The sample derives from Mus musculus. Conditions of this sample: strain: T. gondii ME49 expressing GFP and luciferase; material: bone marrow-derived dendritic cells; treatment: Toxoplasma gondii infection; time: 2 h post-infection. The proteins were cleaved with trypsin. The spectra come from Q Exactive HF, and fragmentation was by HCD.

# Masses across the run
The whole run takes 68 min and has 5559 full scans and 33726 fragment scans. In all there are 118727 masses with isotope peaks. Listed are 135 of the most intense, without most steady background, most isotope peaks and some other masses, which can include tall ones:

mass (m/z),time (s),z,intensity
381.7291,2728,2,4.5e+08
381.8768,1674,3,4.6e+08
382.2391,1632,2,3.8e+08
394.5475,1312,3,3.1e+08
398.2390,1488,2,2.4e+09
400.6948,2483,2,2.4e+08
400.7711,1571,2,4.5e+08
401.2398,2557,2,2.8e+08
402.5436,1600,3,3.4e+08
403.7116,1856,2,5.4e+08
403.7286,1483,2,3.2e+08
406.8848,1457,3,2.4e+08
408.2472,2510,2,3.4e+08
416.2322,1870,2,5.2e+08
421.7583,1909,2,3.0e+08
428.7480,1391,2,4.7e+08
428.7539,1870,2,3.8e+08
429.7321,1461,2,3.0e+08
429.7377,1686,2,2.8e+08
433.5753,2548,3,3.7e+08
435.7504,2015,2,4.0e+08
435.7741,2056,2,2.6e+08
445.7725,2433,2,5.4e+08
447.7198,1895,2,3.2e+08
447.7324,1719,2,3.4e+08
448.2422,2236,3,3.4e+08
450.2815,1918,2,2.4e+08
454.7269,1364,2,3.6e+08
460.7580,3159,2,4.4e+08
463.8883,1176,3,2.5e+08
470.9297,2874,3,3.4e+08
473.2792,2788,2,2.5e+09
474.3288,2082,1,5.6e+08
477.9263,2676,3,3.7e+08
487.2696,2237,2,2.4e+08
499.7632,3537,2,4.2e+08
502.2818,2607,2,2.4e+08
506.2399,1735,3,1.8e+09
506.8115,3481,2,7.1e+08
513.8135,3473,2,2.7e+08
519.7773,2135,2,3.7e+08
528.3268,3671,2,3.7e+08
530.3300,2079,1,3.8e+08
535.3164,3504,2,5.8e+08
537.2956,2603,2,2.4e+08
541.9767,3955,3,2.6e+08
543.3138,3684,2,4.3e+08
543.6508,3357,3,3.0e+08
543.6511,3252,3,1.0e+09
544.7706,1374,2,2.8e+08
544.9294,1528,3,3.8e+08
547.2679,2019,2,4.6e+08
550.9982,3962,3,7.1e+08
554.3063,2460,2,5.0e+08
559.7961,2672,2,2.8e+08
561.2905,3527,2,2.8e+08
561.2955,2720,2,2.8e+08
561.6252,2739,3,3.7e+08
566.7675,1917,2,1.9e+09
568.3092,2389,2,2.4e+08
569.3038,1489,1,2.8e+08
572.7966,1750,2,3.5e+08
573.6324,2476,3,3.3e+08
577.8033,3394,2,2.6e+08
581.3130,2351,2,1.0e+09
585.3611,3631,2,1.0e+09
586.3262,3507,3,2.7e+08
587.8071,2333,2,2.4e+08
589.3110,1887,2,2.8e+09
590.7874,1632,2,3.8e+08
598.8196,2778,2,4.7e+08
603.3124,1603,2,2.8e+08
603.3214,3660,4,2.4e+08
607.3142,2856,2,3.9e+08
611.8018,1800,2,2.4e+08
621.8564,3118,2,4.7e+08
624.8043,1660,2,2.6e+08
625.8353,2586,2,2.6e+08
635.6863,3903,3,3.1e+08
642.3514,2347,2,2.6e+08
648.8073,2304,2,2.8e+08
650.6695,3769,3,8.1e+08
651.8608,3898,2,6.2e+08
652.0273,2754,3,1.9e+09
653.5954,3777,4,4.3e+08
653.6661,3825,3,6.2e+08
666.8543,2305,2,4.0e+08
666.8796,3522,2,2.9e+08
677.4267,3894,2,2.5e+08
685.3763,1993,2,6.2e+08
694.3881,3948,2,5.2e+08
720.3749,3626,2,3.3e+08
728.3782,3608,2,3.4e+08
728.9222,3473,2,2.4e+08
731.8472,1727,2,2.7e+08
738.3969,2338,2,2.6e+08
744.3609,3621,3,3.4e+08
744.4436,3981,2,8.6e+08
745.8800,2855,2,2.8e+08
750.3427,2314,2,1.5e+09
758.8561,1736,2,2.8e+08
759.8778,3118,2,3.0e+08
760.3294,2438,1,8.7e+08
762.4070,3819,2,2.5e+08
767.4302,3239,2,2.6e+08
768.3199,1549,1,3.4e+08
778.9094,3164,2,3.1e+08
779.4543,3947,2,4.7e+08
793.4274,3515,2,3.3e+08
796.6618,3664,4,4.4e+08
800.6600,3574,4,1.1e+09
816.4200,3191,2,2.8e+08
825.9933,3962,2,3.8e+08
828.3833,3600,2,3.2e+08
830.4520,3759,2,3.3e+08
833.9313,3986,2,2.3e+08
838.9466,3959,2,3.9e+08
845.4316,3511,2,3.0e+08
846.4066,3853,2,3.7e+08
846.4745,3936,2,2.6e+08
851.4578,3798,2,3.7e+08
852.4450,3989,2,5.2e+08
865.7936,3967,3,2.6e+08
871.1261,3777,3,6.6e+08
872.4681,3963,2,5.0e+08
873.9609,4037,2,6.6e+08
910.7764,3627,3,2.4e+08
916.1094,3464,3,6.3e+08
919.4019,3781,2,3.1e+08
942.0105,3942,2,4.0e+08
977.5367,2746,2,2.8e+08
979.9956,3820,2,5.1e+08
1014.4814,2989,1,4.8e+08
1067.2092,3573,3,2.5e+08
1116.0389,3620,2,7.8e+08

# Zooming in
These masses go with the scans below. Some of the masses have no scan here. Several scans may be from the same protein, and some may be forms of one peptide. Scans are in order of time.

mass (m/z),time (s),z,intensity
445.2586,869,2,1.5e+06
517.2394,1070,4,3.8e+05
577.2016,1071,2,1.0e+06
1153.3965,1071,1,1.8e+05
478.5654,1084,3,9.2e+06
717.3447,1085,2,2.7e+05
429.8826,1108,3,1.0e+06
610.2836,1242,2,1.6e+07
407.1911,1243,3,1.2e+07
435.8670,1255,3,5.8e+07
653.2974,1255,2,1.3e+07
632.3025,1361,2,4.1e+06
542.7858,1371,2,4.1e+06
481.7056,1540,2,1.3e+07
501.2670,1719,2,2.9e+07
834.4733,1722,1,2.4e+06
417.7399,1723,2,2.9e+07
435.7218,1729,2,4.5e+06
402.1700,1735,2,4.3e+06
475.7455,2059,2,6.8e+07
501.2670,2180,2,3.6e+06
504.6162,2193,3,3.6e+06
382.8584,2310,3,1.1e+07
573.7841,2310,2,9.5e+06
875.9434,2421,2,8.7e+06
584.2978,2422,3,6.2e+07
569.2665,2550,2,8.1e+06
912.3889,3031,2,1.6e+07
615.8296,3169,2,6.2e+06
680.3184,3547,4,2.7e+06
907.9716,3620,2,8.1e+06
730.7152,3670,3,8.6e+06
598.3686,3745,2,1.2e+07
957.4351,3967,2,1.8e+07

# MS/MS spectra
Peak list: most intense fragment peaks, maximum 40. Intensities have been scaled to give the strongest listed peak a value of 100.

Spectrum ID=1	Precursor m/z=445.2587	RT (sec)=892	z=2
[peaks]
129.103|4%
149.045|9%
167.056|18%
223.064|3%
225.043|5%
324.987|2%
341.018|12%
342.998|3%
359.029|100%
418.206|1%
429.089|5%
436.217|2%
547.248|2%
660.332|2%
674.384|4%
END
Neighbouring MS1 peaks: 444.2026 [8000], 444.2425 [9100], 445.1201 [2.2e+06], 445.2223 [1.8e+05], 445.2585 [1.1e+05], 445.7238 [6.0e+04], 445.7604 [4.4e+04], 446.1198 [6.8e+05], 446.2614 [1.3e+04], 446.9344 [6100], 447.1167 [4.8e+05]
Fragment ions: 674.384 y6
Plausible peptides: {"SKGEVTLR": "60%"}

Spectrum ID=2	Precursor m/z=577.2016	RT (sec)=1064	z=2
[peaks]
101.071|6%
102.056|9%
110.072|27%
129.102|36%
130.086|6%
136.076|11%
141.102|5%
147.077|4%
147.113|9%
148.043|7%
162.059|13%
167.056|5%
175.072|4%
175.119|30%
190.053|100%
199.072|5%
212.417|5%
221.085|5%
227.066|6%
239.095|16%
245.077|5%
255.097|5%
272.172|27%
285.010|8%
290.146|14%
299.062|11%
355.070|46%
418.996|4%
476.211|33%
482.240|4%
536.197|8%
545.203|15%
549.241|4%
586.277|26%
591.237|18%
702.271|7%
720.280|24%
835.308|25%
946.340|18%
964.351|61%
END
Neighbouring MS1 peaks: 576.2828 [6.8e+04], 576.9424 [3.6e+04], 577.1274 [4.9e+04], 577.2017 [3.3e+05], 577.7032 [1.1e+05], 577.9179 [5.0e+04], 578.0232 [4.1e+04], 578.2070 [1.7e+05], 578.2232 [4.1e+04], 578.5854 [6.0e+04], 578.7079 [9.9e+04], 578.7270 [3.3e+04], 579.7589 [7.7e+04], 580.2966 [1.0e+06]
Fragment ions: 175.119 y1 +R, 290.146 y2 +D, 476.211 y4 +GE, 591.237 y5 +D, 720.280 y6 +E, 835.308 y7 +D, 964.351 y8 +E, 190.053 b1 +[Acetyl]-M[Oxidation], 702.271 y6-H2O, 946.340 y8-H2O, 255.097 b2-CH4SO, 162.059 a1, 545.203 p-CH4SO++, 227.066 int ED-H2O, 245.077 int ED, 102.056 E immonium
Plausible peptides: {"[Acetyl]-M[Oxidation]EDEDGEDR": "99%"}

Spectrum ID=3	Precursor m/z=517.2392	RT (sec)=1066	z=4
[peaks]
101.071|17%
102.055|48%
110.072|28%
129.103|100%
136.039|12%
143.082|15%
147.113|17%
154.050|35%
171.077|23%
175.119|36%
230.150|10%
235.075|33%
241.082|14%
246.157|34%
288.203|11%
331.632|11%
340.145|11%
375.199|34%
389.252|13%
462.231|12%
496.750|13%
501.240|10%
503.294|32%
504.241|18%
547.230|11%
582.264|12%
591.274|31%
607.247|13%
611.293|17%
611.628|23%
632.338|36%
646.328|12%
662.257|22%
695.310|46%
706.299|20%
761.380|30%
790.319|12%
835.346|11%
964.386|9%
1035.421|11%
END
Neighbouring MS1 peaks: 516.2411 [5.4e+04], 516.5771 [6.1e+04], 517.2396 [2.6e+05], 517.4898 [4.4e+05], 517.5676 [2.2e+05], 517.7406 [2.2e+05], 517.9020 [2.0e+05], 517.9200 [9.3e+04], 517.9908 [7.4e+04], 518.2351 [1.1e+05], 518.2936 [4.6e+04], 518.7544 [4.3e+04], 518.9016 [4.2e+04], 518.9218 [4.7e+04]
Fragment ions: 175.119 y1 +R, 246.157 y2 +A, 375.199 y3 +E, 504.241 y4 +E, 591.274 y5 +S, 706.299 y6 +D, 835.346 y7 +E, 964.386 y8 +E, 1035.421 y9 +A, 582.264 y10++ +K, 695.310 y12++ +PE, 611.293 y16+++, 235.075 b2 +SM[Oxidation], 171.077 b2-CH4SO, 501.240 p-CH4SO++++, 102.055 E immonium, 611.628 y16+++ isotope
Plausible peptides: {"SM[Oxidation]VNTKPEKAEEDSEEAR": "99%"}

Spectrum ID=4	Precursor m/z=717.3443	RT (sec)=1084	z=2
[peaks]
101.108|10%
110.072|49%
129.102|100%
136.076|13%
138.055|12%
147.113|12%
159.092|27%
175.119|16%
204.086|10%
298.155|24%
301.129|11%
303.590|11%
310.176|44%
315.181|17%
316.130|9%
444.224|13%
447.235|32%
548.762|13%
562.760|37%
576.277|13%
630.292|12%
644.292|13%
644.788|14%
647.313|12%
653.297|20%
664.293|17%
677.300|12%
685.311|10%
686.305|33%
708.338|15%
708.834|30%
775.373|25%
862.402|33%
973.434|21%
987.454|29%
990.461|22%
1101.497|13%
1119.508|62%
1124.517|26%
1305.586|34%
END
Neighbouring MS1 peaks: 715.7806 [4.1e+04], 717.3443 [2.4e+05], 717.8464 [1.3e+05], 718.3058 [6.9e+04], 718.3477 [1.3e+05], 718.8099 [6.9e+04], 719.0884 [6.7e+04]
Fragment ions: 147.113 y1 +K, 310.176 y2 +Y, 447.235 y3 +H, 576.277 y4 +E, 647.313 y5 +A, 775.373 y7 +GA, 862.402 y8 +S, 990.461 y9 +Q, 1119.508 y10 +E, 1305.586 y11 +W, 653.297 y11++, 315.181 b2 +KW, 444.224 b3 +E, 987.454 b9, 1124.517 b10 +H, 562.760 b10++, 644.292 b11++ +Y, 129.102 y1-H2O, 630.292 y5-NH3, 973.434 y9-NH3, 1101.497 y10-H2O, 644.788 y11-NH3++, 298.155 b2-NH3, 101.108 a1, 708.338 p-H2O++, 708.834 p-NH3++, 301.129 int HY, 316.130 int WE, 110.072 H immonium, 136.076 Y immonium, 159.092 W immonium
Plausible peptides: {"KWEQSGAAEHYK": "99%"}

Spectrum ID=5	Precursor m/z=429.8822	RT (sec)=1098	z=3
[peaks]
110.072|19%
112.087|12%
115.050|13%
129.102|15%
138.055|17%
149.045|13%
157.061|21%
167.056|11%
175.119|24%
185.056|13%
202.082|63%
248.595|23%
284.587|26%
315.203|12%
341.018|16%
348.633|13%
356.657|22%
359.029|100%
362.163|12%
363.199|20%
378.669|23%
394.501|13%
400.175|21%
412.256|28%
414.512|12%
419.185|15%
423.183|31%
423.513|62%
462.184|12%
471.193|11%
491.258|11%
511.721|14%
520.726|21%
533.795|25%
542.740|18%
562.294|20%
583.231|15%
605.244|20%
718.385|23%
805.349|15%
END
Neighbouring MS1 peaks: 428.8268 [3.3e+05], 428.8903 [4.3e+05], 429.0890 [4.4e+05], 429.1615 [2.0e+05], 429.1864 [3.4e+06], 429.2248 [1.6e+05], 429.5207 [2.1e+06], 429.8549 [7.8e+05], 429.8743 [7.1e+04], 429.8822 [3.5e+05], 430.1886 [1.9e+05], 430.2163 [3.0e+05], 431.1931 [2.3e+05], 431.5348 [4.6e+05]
Fragment ions: 315.203 y3 +PAK, 412.256 y4 +P, 805.349 b7, 129.102 y1-H2O, 112.087 R-NH3 immonium
Plausible peptides: {"YRPTDDGAPPAK": "90%"}

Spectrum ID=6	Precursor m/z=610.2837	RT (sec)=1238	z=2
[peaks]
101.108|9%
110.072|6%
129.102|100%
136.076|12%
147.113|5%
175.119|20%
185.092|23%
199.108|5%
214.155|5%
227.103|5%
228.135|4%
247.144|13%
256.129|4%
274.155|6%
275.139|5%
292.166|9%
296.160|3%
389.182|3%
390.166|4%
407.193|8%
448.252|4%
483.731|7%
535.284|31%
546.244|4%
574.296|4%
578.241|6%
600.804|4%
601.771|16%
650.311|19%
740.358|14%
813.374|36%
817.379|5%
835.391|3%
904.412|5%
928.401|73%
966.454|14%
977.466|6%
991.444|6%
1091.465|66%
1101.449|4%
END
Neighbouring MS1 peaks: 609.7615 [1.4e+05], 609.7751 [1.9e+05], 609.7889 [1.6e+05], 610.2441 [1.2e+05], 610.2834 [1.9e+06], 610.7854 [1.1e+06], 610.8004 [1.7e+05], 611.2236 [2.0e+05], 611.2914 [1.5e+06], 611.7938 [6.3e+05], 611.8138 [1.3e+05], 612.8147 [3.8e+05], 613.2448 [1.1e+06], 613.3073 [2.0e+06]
Fragment ions: 175.119 y1 +R, 448.252 y4 +SSV, 535.284 y5 +S, 650.311 y6 +D, 813.374 y7 +Y, 928.401 y8 +D, 1091.465 y9 +Y, 292.166 b2 +KY, 407.193 b3 +D, 274.155 b2-H2O, 275.139 b2-NH3, 389.182 b3-H2O, 390.166 b3-NH3, 101.108 a1, 601.771 p-NH3++, 136.076 Y immonium
Plausible peptides: {"KYDYDSSSVR": "99%"}

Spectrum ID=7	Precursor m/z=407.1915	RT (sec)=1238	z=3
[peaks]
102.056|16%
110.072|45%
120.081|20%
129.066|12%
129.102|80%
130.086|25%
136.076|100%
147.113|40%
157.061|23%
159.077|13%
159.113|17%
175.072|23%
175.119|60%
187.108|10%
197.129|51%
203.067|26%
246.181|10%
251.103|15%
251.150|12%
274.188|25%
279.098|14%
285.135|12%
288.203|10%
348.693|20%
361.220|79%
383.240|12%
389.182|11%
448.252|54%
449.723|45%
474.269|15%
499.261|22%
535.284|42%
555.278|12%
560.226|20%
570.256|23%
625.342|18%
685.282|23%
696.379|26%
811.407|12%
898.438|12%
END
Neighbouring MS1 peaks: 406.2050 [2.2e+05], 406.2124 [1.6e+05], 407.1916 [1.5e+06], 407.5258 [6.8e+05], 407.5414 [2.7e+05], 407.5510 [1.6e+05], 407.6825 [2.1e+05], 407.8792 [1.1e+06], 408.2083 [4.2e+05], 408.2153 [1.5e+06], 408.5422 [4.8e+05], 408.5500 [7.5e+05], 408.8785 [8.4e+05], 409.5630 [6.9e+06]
The same neutral mass as scan 6, at another charge and at about the same time. Recurring here: that scan's y1, y4 and y5.
Fragment ions: 175.119 y1 +R, 274.188 y2 +V, 361.220 y3 +S, 448.252 y4 +S, 535.284 y5 +S, 570.256 b4, 685.282 b5 +D, 389.182 b3-H2O, 136.076 Y immonium
Plausible peptides: {"KYDYDSSSVR": "99%"}

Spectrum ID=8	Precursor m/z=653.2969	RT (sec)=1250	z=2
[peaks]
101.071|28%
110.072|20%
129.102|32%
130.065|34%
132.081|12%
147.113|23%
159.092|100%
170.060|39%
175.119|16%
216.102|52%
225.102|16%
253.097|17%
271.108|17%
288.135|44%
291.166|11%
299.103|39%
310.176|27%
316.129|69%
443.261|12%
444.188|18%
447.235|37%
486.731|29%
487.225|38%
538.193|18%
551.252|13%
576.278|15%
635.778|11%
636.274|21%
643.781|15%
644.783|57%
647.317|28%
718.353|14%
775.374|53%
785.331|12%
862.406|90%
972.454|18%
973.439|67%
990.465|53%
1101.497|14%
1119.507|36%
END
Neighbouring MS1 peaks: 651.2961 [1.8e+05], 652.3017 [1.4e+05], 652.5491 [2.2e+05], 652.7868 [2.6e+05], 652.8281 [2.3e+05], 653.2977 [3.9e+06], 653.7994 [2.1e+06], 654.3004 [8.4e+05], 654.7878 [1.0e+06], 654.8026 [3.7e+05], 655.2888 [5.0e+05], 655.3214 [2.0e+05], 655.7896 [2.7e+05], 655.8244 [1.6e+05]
Relative to scan 4, the neutral mass is about 128.09 Da lighter. Recurring here: scan 4's y2, y3, y4, y5, y7, y8, y9 and y10. Shifted by that mass: scan 4's b3 to 316.129 (b2 here).
Fragment ions: 147.113 y1 +K, 310.176 y2 +Y, 447.235 y3 +H, 576.278 y4 +E, 647.317 y5 +A, 718.353 y6 +A, 775.374 y7 +G, 862.406 y8 +S, 990.465 y9 +Q, 1119.507 y10 +E, 316.129 b2 +WE, 444.188 b3 +Q, 129.102 y1-H2O, 972.454 y9-H2O, 973.439 y9-NH3, 486.731 y9-H2O++, 487.225 y9-NH3++, 1101.497 y10-H2O, 551.252 y10-H2O++, 288.135 a2, 644.783 p-NH3++, 101.071 Q immonium, 110.072 H immonium, 159.092 W immonium
Plausible peptides: {"WEQSGAAEHYK": "99%"}

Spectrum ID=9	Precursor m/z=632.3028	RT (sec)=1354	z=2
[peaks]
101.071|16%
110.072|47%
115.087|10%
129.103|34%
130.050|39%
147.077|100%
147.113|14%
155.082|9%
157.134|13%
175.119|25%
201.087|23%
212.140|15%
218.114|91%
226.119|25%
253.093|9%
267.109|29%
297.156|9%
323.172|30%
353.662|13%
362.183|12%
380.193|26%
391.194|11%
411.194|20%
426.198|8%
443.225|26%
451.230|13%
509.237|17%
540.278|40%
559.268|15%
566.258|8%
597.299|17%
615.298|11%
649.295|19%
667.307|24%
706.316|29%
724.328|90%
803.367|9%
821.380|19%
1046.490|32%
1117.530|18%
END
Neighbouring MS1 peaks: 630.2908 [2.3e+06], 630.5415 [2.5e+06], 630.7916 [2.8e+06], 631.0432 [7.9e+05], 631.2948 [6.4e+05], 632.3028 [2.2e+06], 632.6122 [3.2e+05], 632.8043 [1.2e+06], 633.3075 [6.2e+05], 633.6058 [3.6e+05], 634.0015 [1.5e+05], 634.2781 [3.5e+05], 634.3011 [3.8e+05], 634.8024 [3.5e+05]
Fragment ions: 147.077 y1 +Q, 218.114 y2 +A, 443.225 y4 +PQ, 540.278 y5 +P, 597.299 y6 +G, 267.109 b2 +HE, 380.193 b3 +I, 509.237 b4 +E, 566.258 b5 +G, 667.307 b6 +T, 724.328 b7 +G, 821.380 b8 +P, 411.194 b8++, 1046.490 b10 +PQ, 1117.530 b11 +A, 559.268 b11++, 130.050 y1-NH3, 201.087 y2-NH3, 426.198 y4-NH3, 362.183 b3-H2O, 649.295 b6-H2O, 706.316 b7-H2O, 353.662 b7-H2O++, 803.367 b8-H2O, 155.082 int GP, 226.119 int PQ, 297.156 int PQA, 323.172 int PPQ, 101.071 Q immonium, 110.072 H immonium
Plausible peptides: {"HEIEGTGPPQAQ": "99%"}

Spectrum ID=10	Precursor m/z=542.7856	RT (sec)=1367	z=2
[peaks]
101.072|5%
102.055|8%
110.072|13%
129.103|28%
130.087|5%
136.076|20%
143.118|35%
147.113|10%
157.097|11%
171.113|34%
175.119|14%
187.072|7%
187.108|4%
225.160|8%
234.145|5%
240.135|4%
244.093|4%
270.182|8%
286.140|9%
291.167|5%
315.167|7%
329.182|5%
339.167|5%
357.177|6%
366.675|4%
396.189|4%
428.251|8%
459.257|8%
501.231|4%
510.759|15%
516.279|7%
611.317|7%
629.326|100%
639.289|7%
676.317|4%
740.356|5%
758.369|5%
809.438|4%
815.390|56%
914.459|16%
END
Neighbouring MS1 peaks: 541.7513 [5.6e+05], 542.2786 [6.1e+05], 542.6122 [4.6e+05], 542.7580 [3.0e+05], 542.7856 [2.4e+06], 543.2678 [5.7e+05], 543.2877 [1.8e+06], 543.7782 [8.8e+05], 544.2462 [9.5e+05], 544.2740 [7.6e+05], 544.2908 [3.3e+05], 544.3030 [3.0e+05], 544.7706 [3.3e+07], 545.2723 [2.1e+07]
Fragment ions: 175.119 y1 +R, 629.326 y5, 315.167 y5++, 611.317 y5-H2O, 240.135 b2-H2O, 102.055 E immonium
Plausible peptides: {"KETPPVEER": "80%"}

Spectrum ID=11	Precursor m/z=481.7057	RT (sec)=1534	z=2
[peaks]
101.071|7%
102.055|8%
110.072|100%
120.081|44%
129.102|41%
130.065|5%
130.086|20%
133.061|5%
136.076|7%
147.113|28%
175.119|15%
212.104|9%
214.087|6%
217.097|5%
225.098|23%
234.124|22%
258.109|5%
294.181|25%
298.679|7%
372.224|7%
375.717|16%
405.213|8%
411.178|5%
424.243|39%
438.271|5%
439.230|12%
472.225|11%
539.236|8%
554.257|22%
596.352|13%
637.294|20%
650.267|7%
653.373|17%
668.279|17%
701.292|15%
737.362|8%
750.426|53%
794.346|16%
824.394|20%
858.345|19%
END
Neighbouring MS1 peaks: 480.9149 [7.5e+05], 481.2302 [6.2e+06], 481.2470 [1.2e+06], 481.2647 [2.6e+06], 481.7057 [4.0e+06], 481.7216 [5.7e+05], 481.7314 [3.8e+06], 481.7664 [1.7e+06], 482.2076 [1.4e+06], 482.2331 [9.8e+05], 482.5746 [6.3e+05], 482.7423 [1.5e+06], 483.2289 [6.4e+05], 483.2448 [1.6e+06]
Fragment ions: 175.119 y1 +R, 439.230 y3 +TY, 554.257 y4 +D, 701.292 y5 +M[Oxidation], 637.294 y5-CH4SO, 234.124 a2, 120.081 F immonium, 136.076 Y immonium
Plausible peptides: {"NFM[Oxidation]DTYR": "99%"}
Looks chimeric with: HSWQEFK (2+), giving 147.113 y1, 225.098 b2, 294.181 y2, 411.178 b3, 539.236 b4, 668.279 b5, 737.362 y5, 824.394 y6

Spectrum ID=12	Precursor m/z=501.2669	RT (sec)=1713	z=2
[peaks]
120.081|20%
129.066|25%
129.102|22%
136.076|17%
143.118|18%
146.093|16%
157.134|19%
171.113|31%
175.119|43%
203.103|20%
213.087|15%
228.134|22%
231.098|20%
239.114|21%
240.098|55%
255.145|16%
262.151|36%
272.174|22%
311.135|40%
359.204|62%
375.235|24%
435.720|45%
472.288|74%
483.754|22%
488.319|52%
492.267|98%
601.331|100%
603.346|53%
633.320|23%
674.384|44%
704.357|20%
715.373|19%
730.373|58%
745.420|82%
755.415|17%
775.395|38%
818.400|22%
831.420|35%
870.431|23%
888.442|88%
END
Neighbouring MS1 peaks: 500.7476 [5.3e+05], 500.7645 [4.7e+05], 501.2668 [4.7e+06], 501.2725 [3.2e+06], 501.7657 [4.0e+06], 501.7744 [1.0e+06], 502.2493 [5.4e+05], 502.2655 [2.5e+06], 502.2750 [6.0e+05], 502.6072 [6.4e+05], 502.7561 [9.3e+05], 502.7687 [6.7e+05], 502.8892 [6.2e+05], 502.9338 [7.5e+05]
Fragment ions: 175.119 y1 +R, 272.174 y2 +P, 359.204 y3 +S, 472.288 y4 +I, 601.331 y5 +E, 831.420 y7 +TE, 888.442 y8 +G, 171.113 b2 +LG, 255.145 y2-NH3, 228.134 y4-NH3++, 870.431 y8-H2O, 435.720 y8-H2O++, 143.118 a2, 492.267 p-H2O++, 203.103 int TE-CO, 213.087 int TE-H2O, 231.098 int TE
Plausible peptides: {"LGTEEISPR": "99%"}

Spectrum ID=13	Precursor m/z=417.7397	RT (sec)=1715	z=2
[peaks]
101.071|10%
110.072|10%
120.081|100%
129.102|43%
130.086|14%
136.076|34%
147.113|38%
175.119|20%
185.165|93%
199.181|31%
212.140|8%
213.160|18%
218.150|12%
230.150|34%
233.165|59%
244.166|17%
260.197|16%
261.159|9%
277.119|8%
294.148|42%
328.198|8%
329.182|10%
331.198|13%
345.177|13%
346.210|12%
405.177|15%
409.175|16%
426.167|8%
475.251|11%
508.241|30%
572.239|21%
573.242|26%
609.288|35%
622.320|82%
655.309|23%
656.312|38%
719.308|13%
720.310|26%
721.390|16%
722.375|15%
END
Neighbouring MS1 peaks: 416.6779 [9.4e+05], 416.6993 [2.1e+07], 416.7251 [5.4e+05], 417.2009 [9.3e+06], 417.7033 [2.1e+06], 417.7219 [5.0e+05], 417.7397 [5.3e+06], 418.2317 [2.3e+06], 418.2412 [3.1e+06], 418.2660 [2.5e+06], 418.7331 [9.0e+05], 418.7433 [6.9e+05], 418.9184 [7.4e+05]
Fragment ions: 147.113 y1 +K, 218.150 y2 +A, 346.210 y3 +Q, 475.251 y4 +E, 622.320 y5 +F, 721.390 y6 +V, 213.160 b2 +LV, 129.102 y1-H2O, 130.086 y1-NH3, 328.198 y3-H2O, 329.182 y3-NH3, 185.165 a2, 405.177 int FEQ, 101.071 Q immonium, 120.081 F immonium
Plausible peptides: {"LVFEQAK": "99%"}

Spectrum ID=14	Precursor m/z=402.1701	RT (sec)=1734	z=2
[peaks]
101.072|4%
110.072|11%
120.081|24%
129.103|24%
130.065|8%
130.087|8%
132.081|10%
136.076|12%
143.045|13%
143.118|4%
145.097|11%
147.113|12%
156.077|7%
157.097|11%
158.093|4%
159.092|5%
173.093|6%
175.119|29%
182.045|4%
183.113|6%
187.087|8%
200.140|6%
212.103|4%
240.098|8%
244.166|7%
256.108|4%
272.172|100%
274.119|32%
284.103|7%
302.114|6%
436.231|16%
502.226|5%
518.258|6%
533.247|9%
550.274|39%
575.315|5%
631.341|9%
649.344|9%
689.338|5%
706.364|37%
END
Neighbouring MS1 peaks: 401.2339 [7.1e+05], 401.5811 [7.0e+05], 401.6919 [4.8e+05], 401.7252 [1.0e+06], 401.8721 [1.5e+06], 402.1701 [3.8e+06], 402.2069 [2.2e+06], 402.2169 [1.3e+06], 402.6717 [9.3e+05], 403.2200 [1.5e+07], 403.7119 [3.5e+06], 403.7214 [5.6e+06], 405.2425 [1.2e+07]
Fragment ions: 175.119 y1 +R, 272.172 y2 +P, 502.226 y4 +DD, 302.114 b3 +GM[Oxidation]P, 158.093 y1-NH3, 284.103 b3-H2O, 274.119 a3
Plausible peptides: {"GM[Oxidation]PDDPR": "85%"}

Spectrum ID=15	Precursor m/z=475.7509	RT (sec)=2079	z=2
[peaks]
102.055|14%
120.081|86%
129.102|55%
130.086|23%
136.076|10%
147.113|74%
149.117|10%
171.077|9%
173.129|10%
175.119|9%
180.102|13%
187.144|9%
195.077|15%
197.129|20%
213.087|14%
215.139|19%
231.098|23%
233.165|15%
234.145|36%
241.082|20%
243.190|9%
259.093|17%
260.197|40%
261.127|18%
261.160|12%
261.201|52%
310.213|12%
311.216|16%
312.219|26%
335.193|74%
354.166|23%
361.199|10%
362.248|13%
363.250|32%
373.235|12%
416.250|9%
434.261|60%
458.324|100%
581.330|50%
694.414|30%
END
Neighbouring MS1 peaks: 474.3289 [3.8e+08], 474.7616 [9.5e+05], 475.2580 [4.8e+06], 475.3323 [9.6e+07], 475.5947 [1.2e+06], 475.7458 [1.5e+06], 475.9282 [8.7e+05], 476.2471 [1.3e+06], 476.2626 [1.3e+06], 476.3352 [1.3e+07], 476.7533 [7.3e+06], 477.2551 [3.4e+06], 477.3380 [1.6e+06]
Fragment ions: 147.113 y1 +K, 234.145 y2 +S, 129.102 y1-H2O, 130.086 y1-NH3, 354.166 y7-H2O++, 136.076 Y immonium
Plausible peptides: {"KPVYDGGSK": "65%"}

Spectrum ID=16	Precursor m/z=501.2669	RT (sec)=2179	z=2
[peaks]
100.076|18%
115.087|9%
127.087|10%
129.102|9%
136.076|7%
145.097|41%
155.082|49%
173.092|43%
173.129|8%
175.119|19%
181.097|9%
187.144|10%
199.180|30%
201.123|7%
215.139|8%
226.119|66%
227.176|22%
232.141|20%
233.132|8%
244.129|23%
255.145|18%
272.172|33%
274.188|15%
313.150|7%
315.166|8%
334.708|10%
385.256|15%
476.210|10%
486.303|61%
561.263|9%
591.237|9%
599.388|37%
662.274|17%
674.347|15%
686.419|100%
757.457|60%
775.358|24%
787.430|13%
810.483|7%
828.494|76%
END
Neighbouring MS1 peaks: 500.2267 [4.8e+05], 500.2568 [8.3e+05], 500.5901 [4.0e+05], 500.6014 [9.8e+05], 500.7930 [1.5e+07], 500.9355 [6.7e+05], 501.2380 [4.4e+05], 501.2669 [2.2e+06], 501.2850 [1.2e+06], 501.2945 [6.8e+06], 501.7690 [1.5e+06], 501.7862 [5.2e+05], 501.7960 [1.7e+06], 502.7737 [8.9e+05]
Fragment ions: no assignments
Plausible peptides: no reliable match
A peptide near this m/z would explain some peaks: ATAASLTIPR (2+), giving 173.092 b2, 175.119 y1, 244.129 b3, 272.172 y2, 315.166 b4, 385.256 y3, 486.303 y4, 599.388 y5, 686.419 y6, 757.457 y7, 828.494 y8

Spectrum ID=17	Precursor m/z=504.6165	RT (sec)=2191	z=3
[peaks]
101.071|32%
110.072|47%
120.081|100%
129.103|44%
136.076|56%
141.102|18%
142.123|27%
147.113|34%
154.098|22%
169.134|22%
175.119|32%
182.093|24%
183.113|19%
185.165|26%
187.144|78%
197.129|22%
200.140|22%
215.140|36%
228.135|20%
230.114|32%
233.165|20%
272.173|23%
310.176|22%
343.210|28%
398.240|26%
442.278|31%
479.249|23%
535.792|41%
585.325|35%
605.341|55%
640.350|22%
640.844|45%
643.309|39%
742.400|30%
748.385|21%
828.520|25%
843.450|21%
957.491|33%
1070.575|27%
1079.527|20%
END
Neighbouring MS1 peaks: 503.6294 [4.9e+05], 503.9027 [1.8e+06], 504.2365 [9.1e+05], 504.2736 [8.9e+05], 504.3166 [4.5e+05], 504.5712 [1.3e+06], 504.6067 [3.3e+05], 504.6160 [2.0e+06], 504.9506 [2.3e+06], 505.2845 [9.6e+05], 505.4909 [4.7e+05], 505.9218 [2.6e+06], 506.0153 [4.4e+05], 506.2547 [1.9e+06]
Fragment ions: 175.119 y1 +R, 272.173 y2 +P, 343.210 y3 +A, 442.278 y4 +V, 605.341 y5 +Y, 742.400 y6 +H, 843.450 y7 +T, 957.491 y8 +N, 479.249 y8++, 215.140 b2 +LT, 1070.575 b9, 535.792 b9++, 585.325 b10++ +V, 640.350 y11-H2O++, 640.844 y11-NH3++, 197.129 b2-H2O, 187.144 a2, 200.140 int QV-CO, 228.135 int QV, 230.114 int TQ, 101.071 Q immonium, 110.072 H immonium, 136.076 Y immonium
Plausible peptides: {"LTQVLNTHYVAPR": "99%"}

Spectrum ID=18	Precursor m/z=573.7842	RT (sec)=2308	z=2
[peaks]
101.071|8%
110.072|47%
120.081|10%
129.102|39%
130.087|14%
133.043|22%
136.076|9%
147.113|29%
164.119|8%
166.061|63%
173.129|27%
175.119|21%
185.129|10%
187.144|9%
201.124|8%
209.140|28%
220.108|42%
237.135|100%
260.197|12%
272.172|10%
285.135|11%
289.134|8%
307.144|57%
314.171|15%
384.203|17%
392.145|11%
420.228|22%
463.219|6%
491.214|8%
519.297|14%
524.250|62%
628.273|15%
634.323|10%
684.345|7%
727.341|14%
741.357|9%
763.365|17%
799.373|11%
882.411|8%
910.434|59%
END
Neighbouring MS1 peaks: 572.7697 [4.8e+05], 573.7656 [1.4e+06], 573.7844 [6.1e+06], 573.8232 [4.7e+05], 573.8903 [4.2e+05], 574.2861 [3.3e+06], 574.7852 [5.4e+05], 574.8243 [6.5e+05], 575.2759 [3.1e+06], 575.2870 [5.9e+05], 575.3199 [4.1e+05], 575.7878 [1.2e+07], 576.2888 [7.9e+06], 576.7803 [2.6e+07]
Fragment ions: 147.113 y1 +K, 307.144 y2 +C[Carbamidomethyl], 420.228 y3 +L, 519.297 y4 +V, 634.323 y5 +D, 763.365 y6 +E, 910.434 y7 +F, 524.250 y8++ +H, 237.135 b2 +VH, 384.203 b3 +F, 628.273 b5 +ED, 727.341 b6 +V, 129.102 y1-H2O, 130.087 y1-NH3, 289.134 y2-H2O, 209.140 a2, 285.135 int HF, 392.145 int FED, 491.214 int FEDV, 110.072 H immonium, 120.081 F immonium, 133.043 C(cam) immonium
Plausible peptides: {"VHFEDVLC[Carbamidomethyl]K": "99%"}

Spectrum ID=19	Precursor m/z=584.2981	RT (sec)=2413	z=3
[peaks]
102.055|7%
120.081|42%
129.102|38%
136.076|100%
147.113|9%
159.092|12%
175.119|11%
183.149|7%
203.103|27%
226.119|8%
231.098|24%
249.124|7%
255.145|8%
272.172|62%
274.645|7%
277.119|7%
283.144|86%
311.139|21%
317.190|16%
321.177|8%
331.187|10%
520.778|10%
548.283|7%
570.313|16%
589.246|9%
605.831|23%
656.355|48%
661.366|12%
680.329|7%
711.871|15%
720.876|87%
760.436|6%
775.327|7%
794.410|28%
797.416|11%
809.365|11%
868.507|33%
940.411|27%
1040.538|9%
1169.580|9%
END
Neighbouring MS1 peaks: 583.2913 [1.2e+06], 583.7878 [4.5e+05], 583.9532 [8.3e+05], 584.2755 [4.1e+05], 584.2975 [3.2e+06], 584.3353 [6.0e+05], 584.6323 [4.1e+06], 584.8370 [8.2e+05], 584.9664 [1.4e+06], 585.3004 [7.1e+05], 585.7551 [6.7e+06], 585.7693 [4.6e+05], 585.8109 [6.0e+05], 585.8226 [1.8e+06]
Fragment ions: 175.119 y1 +R, 272.172 y2 +P, 797.416 y7, 520.778 y9++ +SR, 570.313 y10++ +V, 605.831 y11++ +A, 656.355 y12++ +T, 720.876 y13++ +E, 794.410 y14++ +F, 311.139 b2 +YF, 255.145 y2-NH3, 711.871 y13-H2O++, 283.144 a2, 203.103 int ET-CO, 231.098 int ET, 249.124 int FE-CO, 277.119 int FE, 102.055 E immonium, 120.081 F immonium, 136.076 Y immonium
Plausible peptides: {"YFETAVSRPGLEEPR": "99%"}

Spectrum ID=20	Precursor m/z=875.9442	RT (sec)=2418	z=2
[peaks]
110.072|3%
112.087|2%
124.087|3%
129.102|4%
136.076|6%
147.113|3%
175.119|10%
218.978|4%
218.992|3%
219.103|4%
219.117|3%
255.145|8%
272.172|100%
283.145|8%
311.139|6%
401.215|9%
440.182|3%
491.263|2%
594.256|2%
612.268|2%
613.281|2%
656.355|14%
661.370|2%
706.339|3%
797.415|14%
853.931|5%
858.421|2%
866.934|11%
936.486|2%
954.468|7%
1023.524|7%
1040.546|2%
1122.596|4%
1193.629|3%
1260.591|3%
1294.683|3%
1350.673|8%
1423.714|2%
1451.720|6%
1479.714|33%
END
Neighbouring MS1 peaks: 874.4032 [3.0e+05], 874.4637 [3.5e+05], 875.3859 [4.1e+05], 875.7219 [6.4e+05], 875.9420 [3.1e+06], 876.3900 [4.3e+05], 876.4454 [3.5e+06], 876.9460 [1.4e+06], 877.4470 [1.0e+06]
The same neutral mass as scan 19, in a different charge state and at about the same time. The peaks in common include scan 19's b2, y1, y2, y7 and y12++.
Fragment ions: 175.119 y1 +R, 272.172 y2 +P, 401.215 y3 +E, 797.415 y7, 1040.546 y9 +SR, 656.355 y12++ +TAV, 311.139 b2 +YF, 440.182 b3 +E, 612.268 b5 +TA, 954.468 b8 +VSR, 1350.673 b12, 1479.714 b13 +E, 255.145 y2-NH3, 936.486 y8-NH3, 1023.524 y9-NH3, 1122.596 y10-NH3, 1193.629 y11-NH3, 1294.683 y12-NH3, 1423.714 y13-NH3, 594.256 b5-H2O, 283.145 a2, 1451.720 a13, 866.934 p-H2O++, 112.087 R-NH3 immonium, 136.076 Y immonium
Plausible peptides: {"YFETAVSRPGLEEPR": "99%"}

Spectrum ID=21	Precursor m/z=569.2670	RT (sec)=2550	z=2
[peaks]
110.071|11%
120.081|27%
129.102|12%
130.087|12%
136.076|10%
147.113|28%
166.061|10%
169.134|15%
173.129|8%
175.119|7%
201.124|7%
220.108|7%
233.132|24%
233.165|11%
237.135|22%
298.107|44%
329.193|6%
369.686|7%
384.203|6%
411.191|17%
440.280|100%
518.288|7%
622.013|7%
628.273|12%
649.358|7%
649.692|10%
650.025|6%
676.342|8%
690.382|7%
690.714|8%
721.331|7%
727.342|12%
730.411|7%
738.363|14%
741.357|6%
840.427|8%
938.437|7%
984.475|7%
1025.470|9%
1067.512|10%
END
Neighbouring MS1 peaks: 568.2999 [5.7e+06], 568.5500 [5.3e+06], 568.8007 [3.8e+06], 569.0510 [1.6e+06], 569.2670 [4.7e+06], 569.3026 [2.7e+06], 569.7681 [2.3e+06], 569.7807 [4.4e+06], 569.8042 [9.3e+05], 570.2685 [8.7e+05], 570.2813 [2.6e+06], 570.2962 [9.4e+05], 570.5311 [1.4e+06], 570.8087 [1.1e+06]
Relative to scan 18, the neutral mass is about 9.03 Da lighter. Shared peaks include scan 18's b2, b3, b5, b6 and y1. Moved by the same mass: scan 18's y2 to 298.107, y3 to 411.191.
Fragment ions: 147.113 y1 +K, 298.107 y2 +C[Trioxidation], 411.191 y3 +L, 237.135 b2 +VH, 384.203 b3 +F, 628.273 b5 +ED, 727.342 b6 +V, 840.427 b7 +L, 129.102 y1-H2O, 130.087 y1-NH3, 110.071 H immonium, 120.081 F immonium
Plausible peptides: {"VHFEDVLC[Trioxidation]K": "90%"}

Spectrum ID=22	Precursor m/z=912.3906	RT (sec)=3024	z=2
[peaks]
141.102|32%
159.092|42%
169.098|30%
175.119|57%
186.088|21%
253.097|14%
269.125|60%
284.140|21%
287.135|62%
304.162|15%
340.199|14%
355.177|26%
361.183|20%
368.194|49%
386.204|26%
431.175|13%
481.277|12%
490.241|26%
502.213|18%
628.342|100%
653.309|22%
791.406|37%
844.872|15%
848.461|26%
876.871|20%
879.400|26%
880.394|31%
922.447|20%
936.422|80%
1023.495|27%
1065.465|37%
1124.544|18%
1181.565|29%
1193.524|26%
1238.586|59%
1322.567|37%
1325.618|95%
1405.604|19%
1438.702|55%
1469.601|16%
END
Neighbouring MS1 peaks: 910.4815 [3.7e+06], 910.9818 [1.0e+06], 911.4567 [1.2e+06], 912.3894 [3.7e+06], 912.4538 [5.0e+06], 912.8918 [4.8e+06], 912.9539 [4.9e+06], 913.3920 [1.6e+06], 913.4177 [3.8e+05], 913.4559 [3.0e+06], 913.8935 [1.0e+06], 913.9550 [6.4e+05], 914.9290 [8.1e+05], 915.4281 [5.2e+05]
Fragment ions: 175.119 y1 +R, 304.162 y2 +E, 490.241 y3 +W, 653.309 y4 +Y, 879.400 y6 +PE, 936.422 y7 +G, 1065.465 y8 +E, 1193.524 y9 +Q, 1322.567 y10 +E, 1469.601 y11 +M[Oxidation], 876.871 y13++ +PW, 169.098 b2 +AP, 355.177 b3 +W, 502.213 b4 +M[Oxidation], 287.135 y2-NH3, 1405.604 y11-CH4SO, 844.872 y13-CH4SO++, 141.102 a2, 880.394 p-CH4SO++, 284.140 int PW, 431.175 int PWM[Oxidation], 159.092 W immonium
Plausible peptides: {"APWM[Oxidation]EQEGPEYWER": "99%"}

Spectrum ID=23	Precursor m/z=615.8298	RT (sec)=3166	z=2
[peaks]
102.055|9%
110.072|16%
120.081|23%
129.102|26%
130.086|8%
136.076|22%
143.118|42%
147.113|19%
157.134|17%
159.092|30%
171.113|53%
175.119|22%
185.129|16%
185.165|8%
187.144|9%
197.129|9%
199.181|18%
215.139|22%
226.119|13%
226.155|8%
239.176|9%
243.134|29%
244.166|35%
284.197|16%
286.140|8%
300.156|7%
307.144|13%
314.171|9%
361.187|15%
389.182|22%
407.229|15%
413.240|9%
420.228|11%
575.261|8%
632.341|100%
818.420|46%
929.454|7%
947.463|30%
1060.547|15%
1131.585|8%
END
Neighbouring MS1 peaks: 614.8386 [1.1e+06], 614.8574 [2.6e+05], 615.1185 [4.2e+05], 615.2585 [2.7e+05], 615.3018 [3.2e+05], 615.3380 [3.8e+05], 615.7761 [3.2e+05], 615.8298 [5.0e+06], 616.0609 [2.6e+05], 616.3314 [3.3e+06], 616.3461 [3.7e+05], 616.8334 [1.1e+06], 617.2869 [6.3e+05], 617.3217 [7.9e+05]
Fragment ions: 147.113 y1 +K, 244.166 y2 +P, 407.229 y3 +Y, 632.341 y6 +PGA, 818.420 y7 +W, 947.463 y8 +E, 1060.547 y9 +I, 1131.585 y10 +A, 171.113 b2 +VA, 284.197 b3 +I, 413.240 b4 +E, 129.102 y1-H2O, 130.086 y1-NH3, 226.155 y2-H2O, 929.454 y8-H2O, 143.118 a2, 157.134 int AI-CO, 185.129 int AI, 215.139 int IE-CO, 226.119 int PGA, 243.134 int IE, 314.171 int AIE, 389.182 int PGAY, 102.055 E immonium, 136.076 Y immonium, 159.092 W immonium
Plausible peptides: {"VAIEWPGAYPK": "99%"}

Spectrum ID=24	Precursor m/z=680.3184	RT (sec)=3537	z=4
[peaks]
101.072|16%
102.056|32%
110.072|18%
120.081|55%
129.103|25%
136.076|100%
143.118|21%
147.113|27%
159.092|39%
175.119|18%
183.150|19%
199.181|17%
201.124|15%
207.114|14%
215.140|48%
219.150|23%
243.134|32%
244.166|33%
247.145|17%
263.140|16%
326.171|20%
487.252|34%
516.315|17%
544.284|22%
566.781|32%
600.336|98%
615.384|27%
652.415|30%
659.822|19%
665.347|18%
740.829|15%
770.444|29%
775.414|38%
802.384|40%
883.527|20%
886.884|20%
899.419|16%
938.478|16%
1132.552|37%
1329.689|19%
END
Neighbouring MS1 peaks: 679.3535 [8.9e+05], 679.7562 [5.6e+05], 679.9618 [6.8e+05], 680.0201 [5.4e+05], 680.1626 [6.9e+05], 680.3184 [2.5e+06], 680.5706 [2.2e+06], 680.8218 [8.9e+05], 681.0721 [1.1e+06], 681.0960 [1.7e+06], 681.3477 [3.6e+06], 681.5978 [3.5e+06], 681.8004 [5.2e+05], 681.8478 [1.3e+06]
Fragment ions: no assignments
Plausible peptides: no peptide assigned

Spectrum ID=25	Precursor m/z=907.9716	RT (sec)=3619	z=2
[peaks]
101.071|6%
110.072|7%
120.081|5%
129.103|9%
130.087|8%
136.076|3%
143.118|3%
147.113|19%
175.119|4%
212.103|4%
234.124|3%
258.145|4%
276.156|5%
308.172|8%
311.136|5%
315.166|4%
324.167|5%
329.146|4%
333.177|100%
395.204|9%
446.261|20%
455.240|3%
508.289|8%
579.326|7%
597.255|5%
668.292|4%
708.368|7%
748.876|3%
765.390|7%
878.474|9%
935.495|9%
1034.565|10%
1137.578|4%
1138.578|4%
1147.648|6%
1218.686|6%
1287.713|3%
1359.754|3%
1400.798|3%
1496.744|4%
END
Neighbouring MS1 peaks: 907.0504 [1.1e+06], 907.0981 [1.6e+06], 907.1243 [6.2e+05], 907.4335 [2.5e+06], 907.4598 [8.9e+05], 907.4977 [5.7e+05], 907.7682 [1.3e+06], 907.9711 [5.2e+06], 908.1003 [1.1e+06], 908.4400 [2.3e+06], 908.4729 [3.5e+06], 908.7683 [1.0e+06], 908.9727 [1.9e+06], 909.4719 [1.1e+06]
Fragment ions: 147.113 y1 +K, 276.156 y2 +E, 333.177 y3 +G, 446.261 y4 +I, 597.255 y5 +C[Trioxidation], 668.292 y6 +A, 324.167 b3 +VSH, 395.204 b4 +A, 508.289 b5 +L, 579.326 b6 +A, 708.368 b7 +E, 765.390 b8 +G, 878.474 b9 +L, 935.495 b10 +G, 1034.565 b11 +V, 1147.648 b12 +I, 1218.686 b13 +A, 129.103 y1-H2O, 130.087 y1-NH3, 258.145 y2-H2O, 315.166 y3-H2O, 110.072 H immonium
Plausible peptides: {"VSHALAEGLGVIAC[Trioxidation]IGEK": "90%"}

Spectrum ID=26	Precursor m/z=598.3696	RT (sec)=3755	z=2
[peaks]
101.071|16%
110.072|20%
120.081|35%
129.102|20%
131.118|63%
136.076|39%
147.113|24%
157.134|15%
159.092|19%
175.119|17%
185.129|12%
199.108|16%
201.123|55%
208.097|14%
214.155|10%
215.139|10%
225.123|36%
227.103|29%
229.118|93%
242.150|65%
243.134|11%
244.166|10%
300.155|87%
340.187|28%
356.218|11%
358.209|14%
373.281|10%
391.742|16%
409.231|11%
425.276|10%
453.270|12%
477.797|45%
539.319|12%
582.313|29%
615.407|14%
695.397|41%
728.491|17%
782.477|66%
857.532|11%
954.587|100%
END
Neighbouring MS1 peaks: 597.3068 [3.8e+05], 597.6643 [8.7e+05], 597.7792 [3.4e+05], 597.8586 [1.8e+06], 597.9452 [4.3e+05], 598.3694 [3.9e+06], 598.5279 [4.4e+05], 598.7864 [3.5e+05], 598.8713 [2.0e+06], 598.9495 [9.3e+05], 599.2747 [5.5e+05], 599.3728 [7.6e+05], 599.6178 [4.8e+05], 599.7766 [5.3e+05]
Fragment ions: 147.113 y1 +K, 373.281 y3 +LI, 615.407 y5 +LE, 728.491 y6 +I, 857.532 y7 +E, 954.587 y8 +P, 477.797 y8++, 242.150 b2 +IQ, 129.102 y1-H2O, 225.123 b2-NH3, 214.155 a2, 340.187 int PEI, 356.218 int EIL, 453.270 int PEIL, 582.313 int PEILE, 695.397 int PEILEL, 101.071 Q immonium
Plausible peptides: {"IQPEILELIK": "99%"}

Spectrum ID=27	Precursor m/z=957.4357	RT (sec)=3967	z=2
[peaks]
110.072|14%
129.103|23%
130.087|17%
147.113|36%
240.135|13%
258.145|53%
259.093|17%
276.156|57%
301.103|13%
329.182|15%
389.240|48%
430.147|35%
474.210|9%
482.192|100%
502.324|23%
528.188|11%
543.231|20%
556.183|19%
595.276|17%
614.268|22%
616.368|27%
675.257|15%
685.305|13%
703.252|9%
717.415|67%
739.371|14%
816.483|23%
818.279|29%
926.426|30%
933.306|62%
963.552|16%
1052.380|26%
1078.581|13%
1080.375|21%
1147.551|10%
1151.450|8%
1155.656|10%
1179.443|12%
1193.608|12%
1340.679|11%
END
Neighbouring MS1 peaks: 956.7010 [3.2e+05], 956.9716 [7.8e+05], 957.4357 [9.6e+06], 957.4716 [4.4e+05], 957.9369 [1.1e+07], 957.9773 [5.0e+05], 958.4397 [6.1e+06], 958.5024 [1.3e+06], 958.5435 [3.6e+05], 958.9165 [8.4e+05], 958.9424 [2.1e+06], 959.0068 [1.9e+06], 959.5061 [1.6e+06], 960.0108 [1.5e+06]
Fragment ions: 147.113 y1 +K, 276.156 y2 +E, 389.240 y3 +I, 502.324 y4 +L, 616.368 y5 +N, 717.415 y6 +T, 816.483 y7 +V, 963.552 y8 +F, 1078.581 y9 +D, 1193.608 y10 +D, 1340.679 y11 +F, 739.371 y12++ +H, 129.103 y1-H2O, 130.087 y1-NH3, 556.183 b5-H2O, 703.252 b6-H2O, 818.279 b7-H2O, 933.306 b8-H2O, 1080.375 b9-H2O, 1179.443 b10-H2O, 258.145 a3, 329.182 int TNL, 110.072 H immonium
Plausible peptides: {"EVGC[Trioxidation]HFDDFVTNLIEK": "70%"}

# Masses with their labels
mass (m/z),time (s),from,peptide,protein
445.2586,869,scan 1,SKGEVTLR (uncertain),"H2-D1 (or a close relative), if the peptide is right"
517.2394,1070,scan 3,SM[Oxidation]VNTKPEKAEEDSEEAR,Cdc37
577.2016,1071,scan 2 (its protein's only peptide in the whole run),[Acetyl]-M[Oxidation]EDEDGEDR,Mfsd1 (rests on one peptide)
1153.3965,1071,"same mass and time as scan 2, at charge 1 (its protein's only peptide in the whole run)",[Acetyl]-M[Oxidation]EDEDGEDR,Mfsd1 (rests on one peptide)
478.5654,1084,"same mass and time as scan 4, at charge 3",KWEQSGAAEHYK,H2-D1
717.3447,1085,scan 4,KWEQSGAAEHYK,H2-D1
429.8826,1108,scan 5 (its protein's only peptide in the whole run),YRPTDDGAPPAK,Slfn8 (rests on one peptide)
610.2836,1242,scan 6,KYDYDSSSVR,Niban2
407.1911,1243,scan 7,KYDYDSSSVR,Niban2
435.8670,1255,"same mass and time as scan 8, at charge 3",WEQSGAAEHYK,H2-D1
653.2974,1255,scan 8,WEQSGAAEHYK,H2-D1
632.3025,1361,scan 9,HEIEGTGPPQAQ,Niban2
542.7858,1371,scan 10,KETPPVEER (uncertain),"Ttn, if the peptide is right"
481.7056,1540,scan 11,NFM[Oxidation]DTYR,Soat1
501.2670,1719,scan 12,LGTEEISPR,Myo1c
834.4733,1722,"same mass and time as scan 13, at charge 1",LVFEQAK,Niban2
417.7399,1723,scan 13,LVFEQAK,Niban2
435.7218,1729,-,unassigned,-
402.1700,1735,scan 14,GM[Oxidation]PDDPR,Smarca4
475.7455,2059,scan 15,KPVYDGGSK (uncertain),"Ttn, if the peptide is right"
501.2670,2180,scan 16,unassigned,-
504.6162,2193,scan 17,LTQVLNTHYVAPR,Smarca4 (or a close relative)
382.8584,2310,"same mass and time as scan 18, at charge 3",VHFEDVLC[Carbamidomethyl]K,Niban2
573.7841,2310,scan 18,VHFEDVLC[Carbamidomethyl]K,Niban2
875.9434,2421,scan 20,YFETAVSRPGLEEPR,H2-D1
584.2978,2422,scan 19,YFETAVSRPGLEEPR,H2-D1
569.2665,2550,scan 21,VHFEDVLC[Trioxidation]K,Niban2
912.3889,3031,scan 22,APWM[Oxidation]EQEGPEYWER,H2-D1 (or a close relative)
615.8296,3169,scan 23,VAIEWPGAYPK,Elmo1
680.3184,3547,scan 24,unassigned,-
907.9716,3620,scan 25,VSHALAEGLGVIAC[Trioxidation]IGEK,Tpi1
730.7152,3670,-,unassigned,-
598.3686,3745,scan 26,IQPEILELIK,Elmo1 (or a close relative)
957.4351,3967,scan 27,EVGC[Trioxidation]HFDDFVTNLIEK (uncertain),"Soat1, if the peptide is right"

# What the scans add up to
- Scans 4, 8, 19, 20 and 22: 4 peptides of H-2 class I histocompatibility antigen, D-B alpha chain (H2-D1, P01899). These scans cover residues 31-45, 73-86 and 170-181 of its 362 residues. 1 of the peptides could also come from a close relative. Scan 1 may belong here too.
- Scans 6, 7, 9, 13, 18 and 21: 4 peptides of Protein Niban 2 (Niban2, Q8R1F1). These scans cover residues 46-57, 278-293 and 479-488 of its 749 residues.
- Scans 14 and 17: 2 peptides of SWI/SNF-related matrix-associated actin-dependent regulator of chromatin subfamily A member 4 (Smarca4, Q3TKT4). These scans cover residues 83-89 and 893-905 of its 1613 residues. 1 of the peptides could also come from a close relative.
- Scans 23 and 26: 2 peptides of Engulfment and cell motility protein 1 (Elmo1, Q8BPU7). These scans cover residues 10-20 and 540-549 of its 727 residues. 1 of the peptides could also come from a close relative.